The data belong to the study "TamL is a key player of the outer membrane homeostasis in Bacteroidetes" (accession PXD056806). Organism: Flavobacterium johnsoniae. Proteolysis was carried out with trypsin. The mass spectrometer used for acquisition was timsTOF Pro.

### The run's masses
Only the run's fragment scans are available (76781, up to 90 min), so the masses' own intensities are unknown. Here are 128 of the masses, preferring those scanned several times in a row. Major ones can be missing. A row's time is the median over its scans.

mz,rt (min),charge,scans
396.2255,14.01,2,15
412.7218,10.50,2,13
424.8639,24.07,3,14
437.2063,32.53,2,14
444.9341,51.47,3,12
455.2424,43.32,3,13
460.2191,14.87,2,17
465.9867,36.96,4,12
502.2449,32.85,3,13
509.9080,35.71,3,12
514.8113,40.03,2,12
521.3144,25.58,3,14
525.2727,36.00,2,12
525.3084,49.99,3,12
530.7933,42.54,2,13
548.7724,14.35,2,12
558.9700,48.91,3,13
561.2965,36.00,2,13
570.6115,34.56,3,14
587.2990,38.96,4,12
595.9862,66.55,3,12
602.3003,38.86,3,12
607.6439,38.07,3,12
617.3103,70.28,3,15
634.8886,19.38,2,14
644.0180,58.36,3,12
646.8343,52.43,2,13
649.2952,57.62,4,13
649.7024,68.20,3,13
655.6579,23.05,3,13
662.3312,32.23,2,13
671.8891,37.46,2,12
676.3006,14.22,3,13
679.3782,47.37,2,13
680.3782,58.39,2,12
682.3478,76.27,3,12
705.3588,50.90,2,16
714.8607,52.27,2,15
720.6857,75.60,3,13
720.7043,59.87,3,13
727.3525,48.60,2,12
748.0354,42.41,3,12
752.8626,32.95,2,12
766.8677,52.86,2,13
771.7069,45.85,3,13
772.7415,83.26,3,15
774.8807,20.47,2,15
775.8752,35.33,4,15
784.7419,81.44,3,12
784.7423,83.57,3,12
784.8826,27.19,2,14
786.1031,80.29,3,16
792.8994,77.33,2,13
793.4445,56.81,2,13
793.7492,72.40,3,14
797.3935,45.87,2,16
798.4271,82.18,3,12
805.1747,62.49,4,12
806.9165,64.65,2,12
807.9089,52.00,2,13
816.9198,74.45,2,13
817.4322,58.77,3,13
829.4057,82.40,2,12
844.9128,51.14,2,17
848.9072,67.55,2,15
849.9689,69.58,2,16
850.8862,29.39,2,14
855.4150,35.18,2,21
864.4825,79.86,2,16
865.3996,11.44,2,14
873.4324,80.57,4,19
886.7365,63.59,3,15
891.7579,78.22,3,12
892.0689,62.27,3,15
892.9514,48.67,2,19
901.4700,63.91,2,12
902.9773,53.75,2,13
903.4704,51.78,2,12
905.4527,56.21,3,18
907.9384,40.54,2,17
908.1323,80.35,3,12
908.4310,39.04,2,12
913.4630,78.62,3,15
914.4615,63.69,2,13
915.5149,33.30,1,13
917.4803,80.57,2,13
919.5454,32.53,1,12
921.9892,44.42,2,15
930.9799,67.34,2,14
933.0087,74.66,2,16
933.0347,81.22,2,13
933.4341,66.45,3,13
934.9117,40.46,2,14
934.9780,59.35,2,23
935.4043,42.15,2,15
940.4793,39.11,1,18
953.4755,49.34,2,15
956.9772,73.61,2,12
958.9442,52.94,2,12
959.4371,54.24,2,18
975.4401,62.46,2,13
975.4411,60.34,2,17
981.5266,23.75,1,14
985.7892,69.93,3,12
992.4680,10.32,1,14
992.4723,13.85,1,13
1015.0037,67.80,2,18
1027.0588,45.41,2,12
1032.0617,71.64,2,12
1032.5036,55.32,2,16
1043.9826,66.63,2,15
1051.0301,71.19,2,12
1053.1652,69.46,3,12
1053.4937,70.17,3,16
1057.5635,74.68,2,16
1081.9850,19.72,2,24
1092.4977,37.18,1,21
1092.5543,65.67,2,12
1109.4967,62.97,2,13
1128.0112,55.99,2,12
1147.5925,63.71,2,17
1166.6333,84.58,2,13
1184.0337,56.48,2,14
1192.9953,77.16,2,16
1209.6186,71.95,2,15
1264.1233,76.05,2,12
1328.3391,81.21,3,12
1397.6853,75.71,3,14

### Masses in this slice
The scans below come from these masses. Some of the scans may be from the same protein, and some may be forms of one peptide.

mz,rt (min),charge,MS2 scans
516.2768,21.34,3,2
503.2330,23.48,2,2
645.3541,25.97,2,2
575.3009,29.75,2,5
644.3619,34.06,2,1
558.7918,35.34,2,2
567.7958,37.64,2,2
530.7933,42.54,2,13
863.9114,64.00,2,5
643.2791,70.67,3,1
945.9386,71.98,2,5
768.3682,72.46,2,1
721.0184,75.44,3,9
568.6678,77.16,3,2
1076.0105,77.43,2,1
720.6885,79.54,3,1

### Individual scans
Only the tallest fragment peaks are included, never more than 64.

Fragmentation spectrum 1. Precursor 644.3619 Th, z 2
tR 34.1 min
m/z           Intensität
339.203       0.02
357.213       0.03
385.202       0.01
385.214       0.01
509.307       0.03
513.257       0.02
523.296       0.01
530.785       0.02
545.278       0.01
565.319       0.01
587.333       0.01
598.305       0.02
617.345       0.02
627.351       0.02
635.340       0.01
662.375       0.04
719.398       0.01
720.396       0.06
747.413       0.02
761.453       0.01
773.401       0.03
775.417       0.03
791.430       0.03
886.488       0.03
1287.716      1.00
Call: AAELIAGPYRAR
Est. probability: 90%
Runners-up: none
Source protein: L-glutamate gamma-semialdehyde dehydrogenase (SAMN05444388_101152, A0A1M5FX64)
Assigned peaks:
  565.319 y4
  662.375 y5
  719.398 y6
  385.214 b4
  773.401 y7-NH3
  886.488 y8-NH3
  357.213 a4
  1287.716 precursor

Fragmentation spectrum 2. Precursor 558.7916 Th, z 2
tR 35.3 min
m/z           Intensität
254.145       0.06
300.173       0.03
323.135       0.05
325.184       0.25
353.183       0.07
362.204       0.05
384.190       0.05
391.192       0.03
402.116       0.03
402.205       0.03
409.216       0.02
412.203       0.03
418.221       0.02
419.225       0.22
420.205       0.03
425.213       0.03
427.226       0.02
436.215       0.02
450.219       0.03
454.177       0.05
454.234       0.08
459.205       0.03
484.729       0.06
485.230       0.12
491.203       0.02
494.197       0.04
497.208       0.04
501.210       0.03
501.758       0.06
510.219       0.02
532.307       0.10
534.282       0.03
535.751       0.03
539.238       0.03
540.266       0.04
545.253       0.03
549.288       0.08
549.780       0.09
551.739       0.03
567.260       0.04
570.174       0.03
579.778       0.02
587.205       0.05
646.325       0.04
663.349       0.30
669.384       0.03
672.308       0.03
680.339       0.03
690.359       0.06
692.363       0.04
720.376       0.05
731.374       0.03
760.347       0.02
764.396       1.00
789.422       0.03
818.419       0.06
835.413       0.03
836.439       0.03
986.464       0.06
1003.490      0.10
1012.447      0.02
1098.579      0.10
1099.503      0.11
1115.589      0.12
Call: IN[Ammonia-loss]AATMIGQSK
Est. probability: 70%
Runners-up: none
Source protein: L-glutamate gamma-semialdehyde dehydrogenase (SAMN05444388_101152, A0A1M5FX64), if the peptide is right
Assigned peaks:
  362.204 y3
  419.225 y4
  532.307 y5
  663.349 y6
  764.396 y7
  418.221 y8++
  1003.490 y10
  353.183 b4
  454.234 b5
  646.325 y6-NH3
  409.216 y8-H2O++
  986.464 y10-NH3
  436.215 b5-H2O
  567.260 b6-H2O
  680.339 b7-H2O
  549.780 precursor-H2O++

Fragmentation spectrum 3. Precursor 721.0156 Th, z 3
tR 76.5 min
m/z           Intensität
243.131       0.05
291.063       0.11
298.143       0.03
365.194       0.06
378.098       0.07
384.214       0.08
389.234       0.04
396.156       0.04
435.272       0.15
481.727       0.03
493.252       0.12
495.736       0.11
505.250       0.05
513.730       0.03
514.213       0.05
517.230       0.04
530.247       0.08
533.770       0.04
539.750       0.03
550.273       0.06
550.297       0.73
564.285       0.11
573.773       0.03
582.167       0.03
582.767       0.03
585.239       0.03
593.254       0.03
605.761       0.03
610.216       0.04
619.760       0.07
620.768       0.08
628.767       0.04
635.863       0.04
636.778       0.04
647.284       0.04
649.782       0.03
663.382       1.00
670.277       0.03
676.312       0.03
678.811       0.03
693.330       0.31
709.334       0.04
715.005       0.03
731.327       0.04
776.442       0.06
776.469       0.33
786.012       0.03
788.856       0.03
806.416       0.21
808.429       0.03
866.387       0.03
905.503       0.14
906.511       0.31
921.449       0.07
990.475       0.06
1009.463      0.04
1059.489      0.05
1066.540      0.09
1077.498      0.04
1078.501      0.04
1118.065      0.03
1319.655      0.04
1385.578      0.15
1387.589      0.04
Call: NIHQAEIDSSC[Carbamidomethyl]ELIDFLR selected as M+1
Est. probability: 45%
Runners-up: none
Source protein: L-glutamate gamma-semialdehyde dehydrogenase (SAMN05444388_101152, A0A1M5FX64), if the peptide is right
Assigned peaks:
  435.272 y3
  550.297 y4
  663.382 y5
  776.469 y6
  905.503 y7
  365.194 b3
  493.252 b4
  564.285 b5
  693.330 b6
  806.416 b7
  921.449 b8
  676.312 b6-NH3
  990.475 b9-H2O
  495.736 b9-H2O++
  1077.498 b10-H2O
  539.750 b10-NH3++
  619.760 b11-NH3++
  715.005 precursor-NH3+++
  906.511 y7 M+1
  1078.501 b10-H2O M+1

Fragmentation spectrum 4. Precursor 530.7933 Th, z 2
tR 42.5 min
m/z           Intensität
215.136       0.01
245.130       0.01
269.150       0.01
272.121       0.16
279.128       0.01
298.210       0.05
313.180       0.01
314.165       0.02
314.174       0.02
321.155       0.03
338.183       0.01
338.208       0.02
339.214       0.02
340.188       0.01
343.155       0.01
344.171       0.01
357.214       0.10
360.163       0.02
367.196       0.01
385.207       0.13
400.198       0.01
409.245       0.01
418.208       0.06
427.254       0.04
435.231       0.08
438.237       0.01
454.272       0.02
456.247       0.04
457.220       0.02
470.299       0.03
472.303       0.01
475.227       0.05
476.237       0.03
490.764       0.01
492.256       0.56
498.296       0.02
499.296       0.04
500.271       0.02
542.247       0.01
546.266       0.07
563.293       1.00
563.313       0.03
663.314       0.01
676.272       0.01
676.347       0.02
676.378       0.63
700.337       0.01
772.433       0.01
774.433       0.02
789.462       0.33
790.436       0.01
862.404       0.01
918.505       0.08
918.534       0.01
Against scan 1, this peptide measures about 227.14 Da lighter. Recurring here: that scan's b4. Shifted by that mass: scan 1's y4 to 338.183 (y2 here), y5 to 435.231 (y3 here), y6 to 492.256 (y4 here).
Call: AAELIAGPYR
Est. probability: 99%
Runners-up: none
Source protein: L-glutamate gamma-semialdehyde dehydrogenase (SAMN05444388_101152, A0A1M5FX64)
Assigned peaks:
  338.183 y2
  435.231 y3
  492.256 y4
  563.293 y5
  676.378 y6
  789.462 y7
  918.505 y8
  272.121 b3
  385.207 b4
  498.296 b5
  321.155 y2-NH3
  418.208 y3-NH3
  475.227 y4-NH3
  546.266 y5-NH3
  772.433 y7-NH3
  367.196 b4-H2O
  357.214 a4
  470.299 a5
  298.210 int. LIA
  427.254 int. AELI

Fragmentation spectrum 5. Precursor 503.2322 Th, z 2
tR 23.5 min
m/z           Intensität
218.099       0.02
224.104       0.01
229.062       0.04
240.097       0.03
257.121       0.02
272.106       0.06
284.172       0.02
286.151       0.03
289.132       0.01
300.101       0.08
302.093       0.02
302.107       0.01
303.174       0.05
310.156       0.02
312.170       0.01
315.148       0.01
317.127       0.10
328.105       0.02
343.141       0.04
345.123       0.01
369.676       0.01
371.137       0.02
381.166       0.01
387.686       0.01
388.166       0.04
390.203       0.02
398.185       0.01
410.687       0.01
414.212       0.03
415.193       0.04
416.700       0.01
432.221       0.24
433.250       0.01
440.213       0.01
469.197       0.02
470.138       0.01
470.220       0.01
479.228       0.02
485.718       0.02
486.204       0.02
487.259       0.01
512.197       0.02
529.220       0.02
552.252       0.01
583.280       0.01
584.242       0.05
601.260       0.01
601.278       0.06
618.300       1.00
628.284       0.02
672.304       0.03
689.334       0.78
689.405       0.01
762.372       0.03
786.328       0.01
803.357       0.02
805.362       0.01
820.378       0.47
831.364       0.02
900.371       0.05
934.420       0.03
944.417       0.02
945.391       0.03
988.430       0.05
Call: ANMAWEQR
Est. probability: 99%
Runners-up: none
Source protein: L-glutamate gamma-semialdehyde dehydrogenase (SAMN05444388_101152, A0A1M5FX64)
Assigned peaks:
  303.174 y2
  432.221 y3
  618.300 y4
  689.334 y5
  820.378 y6
  410.687 y6++
  934.420 y7
  317.127 b3
  388.166 b4
  286.151 y2-NH3
  414.212 y3-H2O
  415.193 y3-NH3
  601.278 y4-NH3
  672.304 y5-NH3
  803.357 y6-NH3
  300.101 b3-NH3
  371.137 b4-NH3
  289.132 a3

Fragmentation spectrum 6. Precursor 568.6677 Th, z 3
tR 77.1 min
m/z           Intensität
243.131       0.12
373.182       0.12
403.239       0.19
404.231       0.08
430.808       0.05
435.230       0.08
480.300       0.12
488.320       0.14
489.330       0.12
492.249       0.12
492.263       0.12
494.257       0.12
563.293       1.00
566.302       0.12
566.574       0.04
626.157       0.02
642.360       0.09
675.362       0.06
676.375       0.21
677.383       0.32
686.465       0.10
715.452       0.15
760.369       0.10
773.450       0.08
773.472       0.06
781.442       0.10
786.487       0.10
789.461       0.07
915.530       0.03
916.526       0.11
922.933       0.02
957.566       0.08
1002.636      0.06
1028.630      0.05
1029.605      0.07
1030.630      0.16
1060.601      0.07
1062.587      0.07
Relative to scan 4, the neutral mass is about 643.41 Da heavier. The peaks in common include scan 4's y3, y4, y5, y6 and y7. Shifted by that mass: that scan's b3 to 915.530 (b9 here), b4 to 1028.630 (b10 here).
Call: AAIFLKAAELIAGPYR
Est. probability: 99%
Runners-up: none
Source protein: L-glutamate gamma-semialdehyde dehydrogenase (SAMN05444388_101152, A0A1M5FX64)
Assigned peaks:
  435.230 y3
  492.263 y4
  563.293 y5
  676.375 y6
  789.461 y7
  403.239 b4
  715.452 b7
  786.487 b8
  915.530 b9
  1028.630 b10

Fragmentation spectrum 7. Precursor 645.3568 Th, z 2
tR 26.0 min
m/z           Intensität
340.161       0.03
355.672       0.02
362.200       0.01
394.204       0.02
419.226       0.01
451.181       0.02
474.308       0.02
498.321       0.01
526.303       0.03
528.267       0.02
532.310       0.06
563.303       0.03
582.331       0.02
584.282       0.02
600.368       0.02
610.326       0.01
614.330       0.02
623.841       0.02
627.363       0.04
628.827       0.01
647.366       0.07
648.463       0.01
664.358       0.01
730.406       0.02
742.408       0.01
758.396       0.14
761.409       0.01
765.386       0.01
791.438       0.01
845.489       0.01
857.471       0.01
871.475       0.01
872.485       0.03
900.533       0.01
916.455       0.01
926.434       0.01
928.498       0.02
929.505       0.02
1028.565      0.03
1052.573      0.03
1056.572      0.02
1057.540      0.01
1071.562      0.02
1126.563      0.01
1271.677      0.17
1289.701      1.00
Call: RINAATMIGQSK
Est. probability: 99%
Runners-up: none
Source protein: L-glutamate gamma-semialdehyde dehydrogenase (SAMN05444388_101152, A0A1M5FX64)
Assigned peaks:
  362.200 y3
  419.226 y4
  532.310 y5
  526.303 b5
  627.363 b6
  758.396 b7
  871.475 b8
  928.498 b9
  1056.572 b10
  610.326 b6-NH3
  1126.563 b11-NH3
  563.303 b11-H2O++
  730.406 a7
  1028.565 a10
  1289.701 precursor

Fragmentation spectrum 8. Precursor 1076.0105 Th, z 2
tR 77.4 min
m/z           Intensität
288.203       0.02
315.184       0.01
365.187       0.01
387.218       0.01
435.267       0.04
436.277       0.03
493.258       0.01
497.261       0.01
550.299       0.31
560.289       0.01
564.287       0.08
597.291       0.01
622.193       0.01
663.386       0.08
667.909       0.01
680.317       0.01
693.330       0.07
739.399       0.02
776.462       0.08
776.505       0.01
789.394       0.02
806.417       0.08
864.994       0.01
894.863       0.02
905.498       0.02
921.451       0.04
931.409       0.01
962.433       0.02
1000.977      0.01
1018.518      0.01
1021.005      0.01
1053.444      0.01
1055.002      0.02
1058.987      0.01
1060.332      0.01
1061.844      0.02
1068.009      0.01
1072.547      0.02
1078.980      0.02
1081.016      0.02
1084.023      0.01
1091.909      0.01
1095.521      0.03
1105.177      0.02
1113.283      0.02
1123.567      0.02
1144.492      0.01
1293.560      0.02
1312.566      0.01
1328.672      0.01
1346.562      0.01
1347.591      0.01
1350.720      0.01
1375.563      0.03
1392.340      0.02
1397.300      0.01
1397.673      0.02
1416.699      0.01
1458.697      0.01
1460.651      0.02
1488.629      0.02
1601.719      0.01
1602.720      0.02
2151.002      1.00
Call: NIHQAEIDSSC[Trioxidation]ELIDFLR
Est. probability: 90%
Runners-up: none
Source protein: L-glutamate gamma-semialdehyde dehydrogenase (SAMN05444388_101152, A0A1M5FX64)
Assigned peaks:
  288.203 y2
  435.267 y3
  550.299 y4
  663.386 y5
  776.462 y6
  905.498 y7
  1458.697 y12
  962.433 y16++
  365.187 b3
  493.258 b4
  564.287 b5
  693.330 b6
  806.417 b7
  921.451 b8
  1095.521 b10
  1375.563 b12
  1488.629 b13
  1601.719 b14
  789.394 b7-NH3
  2151.002 precursor
  1602.720 b14 M+1

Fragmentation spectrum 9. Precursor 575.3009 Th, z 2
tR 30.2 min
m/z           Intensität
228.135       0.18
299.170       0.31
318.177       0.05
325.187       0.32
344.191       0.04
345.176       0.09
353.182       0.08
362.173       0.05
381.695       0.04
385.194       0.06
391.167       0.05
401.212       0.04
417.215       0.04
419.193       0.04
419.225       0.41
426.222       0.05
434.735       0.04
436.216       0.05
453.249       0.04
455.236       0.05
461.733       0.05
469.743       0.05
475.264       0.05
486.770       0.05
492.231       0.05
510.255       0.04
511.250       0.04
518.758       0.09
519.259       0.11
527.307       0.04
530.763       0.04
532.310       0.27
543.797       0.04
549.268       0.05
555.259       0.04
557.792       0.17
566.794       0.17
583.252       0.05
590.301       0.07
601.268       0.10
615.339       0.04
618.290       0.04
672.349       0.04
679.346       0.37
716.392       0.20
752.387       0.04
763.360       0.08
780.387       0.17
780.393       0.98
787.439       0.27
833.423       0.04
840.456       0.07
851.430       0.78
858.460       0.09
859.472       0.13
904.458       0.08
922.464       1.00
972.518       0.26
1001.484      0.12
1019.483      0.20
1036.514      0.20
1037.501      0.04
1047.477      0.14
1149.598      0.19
Compared with scan 7, the neutral mass is about 140.11 Da lighter. The peaks in common include that scan's y4 and y5. Shifted by that mass: scan 7's b7 to 618.290 (b6 here).
Call: INAATM[Oxidation]IGQSK
Est. probability: 99%
Runners-up: none
Source protein: L-glutamate gamma-semialdehyde dehydrogenase (SAMN05444388_101152, A0A1M5FX64)
Assigned peaks:
  419.225 y4
  532.310 y5
  679.346 y6
  780.393 y7
  851.430 y8
  426.222 y8++
  922.464 y9
  461.733 y9++
  1036.514 y10
  518.758 y10++
  228.135 b2
  299.170 b3
  618.290 b6
  344.191 y3-H2O
  345.176 y3-NH3
  401.212 y4-H2O
  716.392 y7-CH4SO
  763.360 y7-NH3
  381.695 y7-H2O++
  833.423 y8-H2O
  417.215 y8-H2O++
  904.458 y9-H2O
  972.518 y10-CH4SO
  1019.483 y10-NH3
  353.182 b4-NH3
  453.249 b5-H2O
  601.268 b6-NH3
  590.301 a6
  566.794 precursor-NH3++
  1149.598 precursor
  362.173 int. TM[Oxidation]I
  391.167 int. AATM[Oxidation]
  419.193 int. TM[Oxidation]IG
  519.259 y10++ M+1

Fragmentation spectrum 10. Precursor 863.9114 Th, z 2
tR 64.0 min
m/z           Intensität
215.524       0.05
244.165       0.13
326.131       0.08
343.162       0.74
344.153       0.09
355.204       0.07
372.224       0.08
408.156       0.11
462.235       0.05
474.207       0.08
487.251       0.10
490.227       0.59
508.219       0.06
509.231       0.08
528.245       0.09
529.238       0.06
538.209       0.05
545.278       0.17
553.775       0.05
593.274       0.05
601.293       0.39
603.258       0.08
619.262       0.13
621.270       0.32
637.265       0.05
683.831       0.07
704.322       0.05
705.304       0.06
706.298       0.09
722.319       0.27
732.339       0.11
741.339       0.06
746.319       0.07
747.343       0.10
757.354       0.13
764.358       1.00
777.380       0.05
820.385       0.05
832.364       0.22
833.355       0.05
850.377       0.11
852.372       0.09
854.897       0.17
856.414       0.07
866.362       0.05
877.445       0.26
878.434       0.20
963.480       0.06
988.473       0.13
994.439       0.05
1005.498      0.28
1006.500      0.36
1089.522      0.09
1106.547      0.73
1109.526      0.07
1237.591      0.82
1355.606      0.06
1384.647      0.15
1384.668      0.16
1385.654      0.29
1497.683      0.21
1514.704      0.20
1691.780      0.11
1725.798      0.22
Call: NVEFMTQIYNDQPK
Est. probability: 99%
Runners-up: none
Source protein: L-glutamate gamma-semialdehyde dehydrogenase (SAMN05444388_101152, A0A1M5FX64)
Assigned peaks:
  244.165 y2
  372.224 y3
  487.251 y4
  601.293 y5
  764.358 y6
  877.445 y7
  1005.498 y8
  1106.547 y9
  553.775 y9++
  1237.591 y10
  1384.647 y11
  757.354 y12++
  343.162 b3
  490.227 b4
  621.270 b5
  722.319 b6
  850.377 b7
  1355.606 b11
  988.473 y8-NH3
  1089.522 y9-NH3
  683.831 y11-H2O++
  326.131 b3-NH3
  603.258 b5-H2O
  832.364 b7-H2O
  833.355 b7-NH3
  462.235 a4
  593.274 a5
  854.897 precursor-H2O++
  408.156 int. EFM
  508.219 int. FMTQ

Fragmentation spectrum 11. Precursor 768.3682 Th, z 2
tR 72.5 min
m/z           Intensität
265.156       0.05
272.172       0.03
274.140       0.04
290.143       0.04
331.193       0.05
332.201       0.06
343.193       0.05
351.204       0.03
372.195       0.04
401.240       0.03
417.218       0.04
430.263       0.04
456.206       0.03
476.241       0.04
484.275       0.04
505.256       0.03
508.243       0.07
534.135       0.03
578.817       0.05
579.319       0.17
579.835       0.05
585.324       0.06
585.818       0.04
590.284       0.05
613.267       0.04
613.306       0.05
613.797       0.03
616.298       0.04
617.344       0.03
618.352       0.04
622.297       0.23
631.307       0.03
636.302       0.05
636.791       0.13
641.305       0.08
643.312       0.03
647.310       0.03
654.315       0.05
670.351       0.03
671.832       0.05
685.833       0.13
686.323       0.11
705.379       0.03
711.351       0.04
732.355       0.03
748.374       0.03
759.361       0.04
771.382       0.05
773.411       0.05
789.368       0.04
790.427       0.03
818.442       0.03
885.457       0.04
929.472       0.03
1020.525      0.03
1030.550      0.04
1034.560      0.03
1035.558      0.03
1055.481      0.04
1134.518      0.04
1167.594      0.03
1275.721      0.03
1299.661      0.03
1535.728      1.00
Call: DFAGIHFTGSTHVF
Est. probability: 75%
Runners-up: none
Source protein: L-glutamate gamma-semialdehyde dehydrogenase (SAMN05444388_101152, A0A1M5FX64), if the peptide is right
Assigned peaks:
  265.156 y2
  590.284 y5
  647.310 y6
  748.374 y7
  641.305 b6
  1134.518 b11
  636.302 b12++
  685.833 b13++
  508.243 b10-H2O++
  759.361 precursor-H2O++
  1535.728 precursor

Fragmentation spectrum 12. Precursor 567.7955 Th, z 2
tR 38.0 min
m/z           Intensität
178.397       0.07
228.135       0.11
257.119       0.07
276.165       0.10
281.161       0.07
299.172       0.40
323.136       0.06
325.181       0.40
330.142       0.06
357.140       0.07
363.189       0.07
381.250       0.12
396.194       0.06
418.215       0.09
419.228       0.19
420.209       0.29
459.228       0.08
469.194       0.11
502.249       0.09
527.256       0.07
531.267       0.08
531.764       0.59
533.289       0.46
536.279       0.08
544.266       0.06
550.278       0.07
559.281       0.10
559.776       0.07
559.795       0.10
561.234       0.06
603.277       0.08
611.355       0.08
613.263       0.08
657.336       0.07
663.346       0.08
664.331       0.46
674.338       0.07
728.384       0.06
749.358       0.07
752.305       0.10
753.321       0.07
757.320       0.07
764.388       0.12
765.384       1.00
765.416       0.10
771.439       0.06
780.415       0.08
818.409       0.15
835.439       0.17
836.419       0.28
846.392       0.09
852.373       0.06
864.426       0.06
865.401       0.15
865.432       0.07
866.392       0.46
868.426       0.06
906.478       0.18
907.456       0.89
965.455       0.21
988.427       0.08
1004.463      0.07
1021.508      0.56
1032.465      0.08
Compared with scan 9, this peptide measures about 15.01 Da lighter. The peaks in common include scan 9's b2 and b3. Moved by the same mass: that scan's y6 to 664.331, y7 to 765.384, y8 to 836.419, y9 to 907.456, y10 to 1021.508.
Call: INAATMIGQ[Deamidated]SK
Est. probability: 95%
Runners-up: none
Source protein: L-glutamate gamma-semialdehyde dehydrogenase (SAMN05444388_101152, A0A1M5FX64)
Assigned peaks:
  363.189 y3
  420.209 y4
  533.289 y5
  664.331 y6
  765.384 y7
  836.419 y8
  907.456 y9
  1021.508 y10
  228.135 b2
  299.172 b3
  818.409 y8-H2O
  1004.463 y10-NH3
  502.249 y10-H2O++
  281.161 b3-H2O
  559.281 precursor-NH3++

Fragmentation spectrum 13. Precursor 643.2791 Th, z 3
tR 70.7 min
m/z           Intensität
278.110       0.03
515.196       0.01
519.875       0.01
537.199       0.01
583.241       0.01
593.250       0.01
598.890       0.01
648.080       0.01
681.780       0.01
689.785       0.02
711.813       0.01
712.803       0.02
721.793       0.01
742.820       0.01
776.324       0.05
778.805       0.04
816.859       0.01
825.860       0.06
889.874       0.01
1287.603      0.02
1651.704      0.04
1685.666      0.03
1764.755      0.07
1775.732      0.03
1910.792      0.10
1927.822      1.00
Call: YNVEFMTQIYNDQPK with a calcium ion in place of two protons (+37.947 Da) (unlocalised)
Est. probability: 40%
Runners-up: none
Source protein: L-glutamate gamma-semialdehyde dehydrogenase (SAMN05444388_101152, A0A1M5FX64), if the peptide is right
Assigned peaks:
  776.324 y12++
  825.860 y13++
  1764.755 y14
  278.110 b2
  816.859 y13-H2O++
  1927.822 precursor

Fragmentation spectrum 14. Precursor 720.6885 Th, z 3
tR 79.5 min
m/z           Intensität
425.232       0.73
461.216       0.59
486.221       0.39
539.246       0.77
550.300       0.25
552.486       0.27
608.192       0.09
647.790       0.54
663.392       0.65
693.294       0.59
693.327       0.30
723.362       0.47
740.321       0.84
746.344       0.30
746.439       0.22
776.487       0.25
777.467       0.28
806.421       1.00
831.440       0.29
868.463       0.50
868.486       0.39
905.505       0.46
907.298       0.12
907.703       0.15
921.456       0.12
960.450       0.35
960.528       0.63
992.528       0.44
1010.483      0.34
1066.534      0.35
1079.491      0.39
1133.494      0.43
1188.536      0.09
Relative to scan 8, this peptide measures about 9.04 Da heavier. The peaks in common include scan 8's b6, b7, b8, y4, y5 and y7.
Call: NIHQAEIDSSC[Carbamidomethyl]ELIDFLR
Est. probability: 90%
Runners-up: none
Source protein: L-glutamate gamma-semialdehyde dehydrogenase (SAMN05444388_101152, A0A1M5FX64)
Assigned peaks:
  550.300 y4
  663.392 y5
  905.505 y7
  693.327 b6
  806.421 b7
  921.456 b8
  539.246 b10-H2O++
  740.321 b13-H2O++

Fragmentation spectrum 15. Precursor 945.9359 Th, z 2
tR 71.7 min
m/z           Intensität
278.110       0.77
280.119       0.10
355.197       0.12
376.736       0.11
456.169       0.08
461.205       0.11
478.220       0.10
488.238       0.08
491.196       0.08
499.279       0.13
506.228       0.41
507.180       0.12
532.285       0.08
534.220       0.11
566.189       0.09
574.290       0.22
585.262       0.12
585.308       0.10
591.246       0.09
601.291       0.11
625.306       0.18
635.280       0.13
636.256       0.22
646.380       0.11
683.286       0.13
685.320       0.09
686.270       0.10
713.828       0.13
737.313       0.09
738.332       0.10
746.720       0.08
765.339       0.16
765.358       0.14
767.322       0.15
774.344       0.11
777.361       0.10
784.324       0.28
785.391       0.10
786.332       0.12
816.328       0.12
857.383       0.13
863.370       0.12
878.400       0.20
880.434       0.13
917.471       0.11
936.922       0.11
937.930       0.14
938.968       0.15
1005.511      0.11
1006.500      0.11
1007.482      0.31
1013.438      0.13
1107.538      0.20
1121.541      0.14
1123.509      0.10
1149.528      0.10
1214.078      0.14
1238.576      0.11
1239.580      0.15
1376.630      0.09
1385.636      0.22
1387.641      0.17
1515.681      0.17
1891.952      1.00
Call: YNVEFMTQIYNDQ[Deamidated]PK
Est. probability: 75%
Runners-up: YNVEFMTQIYN[Deamidated]DQPK (15%)
Source protein: L-glutamate gamma-semialdehyde dehydrogenase (SAMN05444388_101152, A0A1M5FX64)
Assigned peaks (best match):
  488.238 y4
  765.339 y6
  1006.500 y8
  1107.538 y9
  1238.576 y10
  1385.636 y11
  278.110 b2
  506.228 b4
  784.324 b6
  1013.438 b8
  355.197 y3-H2O
  585.262 y5-NH3
  635.280 b5-H2O
  636.256 b5-NH3
  767.322 b6-NH3
  936.922 precursor-H2O++
  456.169 int. NDQ[Deamidated]P
  1239.580 y10 M+1

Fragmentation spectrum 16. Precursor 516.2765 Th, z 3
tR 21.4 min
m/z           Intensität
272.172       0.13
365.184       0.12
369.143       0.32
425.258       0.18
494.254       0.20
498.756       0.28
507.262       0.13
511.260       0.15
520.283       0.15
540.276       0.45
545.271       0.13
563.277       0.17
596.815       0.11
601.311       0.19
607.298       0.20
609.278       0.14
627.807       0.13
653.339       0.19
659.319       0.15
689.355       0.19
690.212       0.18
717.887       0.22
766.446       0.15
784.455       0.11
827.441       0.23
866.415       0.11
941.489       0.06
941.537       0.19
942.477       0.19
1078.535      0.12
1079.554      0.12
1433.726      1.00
Call: IGANIHNYKTYPR
Est. probability: 99%
Runners-up: none
Source protein: L-glutamate gamma-semialdehyde dehydrogenase (SAMN05444388_101152, A0A1M5FX64)
Assigned peaks:
  272.172 y2
  827.441 y6
  941.489 y7
  1078.535 y8
  653.339 y10++
  1433.726 y12
  866.415 b8-NH3

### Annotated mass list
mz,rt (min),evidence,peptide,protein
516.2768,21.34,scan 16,IGANIHNYKTYPR,L-glutamate gamma-semialdehyde dehydrogenase (A0A1M5FX64)
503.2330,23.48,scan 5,ANMAWEQR,L-glutamate gamma-semialdehyde dehydrogenase (A0A1M5FX64)
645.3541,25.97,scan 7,RINAATMIGQSK,L-glutamate gamma-semialdehyde dehydrogenase (A0A1M5FX64)
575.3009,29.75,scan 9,INAATM[Oxidation]IGQSK,L-glutamate gamma-semialdehyde dehydrogenase (A0A1M5FX64)
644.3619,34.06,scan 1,AAELIAGPYRAR,L-glutamate gamma-semialdehyde dehydrogenase (A0A1M5FX64)
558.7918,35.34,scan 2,IN[Ammonia-loss]AATMIGQSK (uncertain),"L-glutamate gamma-semialdehyde dehydrogenase (A0A1M5FX64), if the peptide is right"
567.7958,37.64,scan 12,INAATMIGQ[Deamidated]SK,L-glutamate gamma-semialdehyde dehydrogenase (A0A1M5FX64)
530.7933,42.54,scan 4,AAELIAGPYR,L-glutamate gamma-semialdehyde dehydrogenase (A0A1M5FX64)
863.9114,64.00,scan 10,NVEFMTQIYNDQPK,L-glutamate gamma-semialdehyde dehydrogenase (A0A1M5FX64)
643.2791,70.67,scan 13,YNVEFMTQIYNDQPK with a calcium ion in place of two protons (+37.947 Da) (unlocalised) (only a guess),"L-glutamate gamma-semialdehyde dehydrogenase (A0A1M5FX64), if the peptide is right"
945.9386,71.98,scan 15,YNVEFMTQIYNDQ[Deamidated]PK (site uncertain),L-glutamate gamma-semialdehyde dehydrogenase (A0A1M5FX64)
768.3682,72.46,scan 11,DFAGIHFTGSTHVF (uncertain),"L-glutamate gamma-semialdehyde dehydrogenase (A0A1M5FX64), if the peptide is right"
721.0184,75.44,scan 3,NIHQAEIDSSC[Carbamidomethyl]ELIDFLR selected as M+1 (only a guess),"L-glutamate gamma-semialdehyde dehydrogenase (A0A1M5FX64), if the peptide is right"
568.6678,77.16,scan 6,AAIFLKAAELIAGPYR,L-glutamate gamma-semialdehyde dehydrogenase (A0A1M5FX64)
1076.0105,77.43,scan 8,NIHQAEIDSSC[Trioxidation]ELIDFLR,L-glutamate gamma-semialdehyde dehydrogenase (A0A1M5FX64)
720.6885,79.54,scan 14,NIHQAEIDSSC[Carbamidomethyl]ELIDFLR,L-glutamate gamma-semialdehyde dehydrogenase (A0A1M5FX64)

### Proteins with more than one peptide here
- Scans 1, 4, 5, 6, 7, 8, 9, 10, 12, 14, 15 and 16: 10 peptides of L-glutamate gamma-semialdehyde dehydrogenase (SAMN05444388_101152, A0A1M5FX64). These scans cover residues 96-165 and 277-289 of its 541 residues. Scans 2, 3, 11 and 13 may belong here too.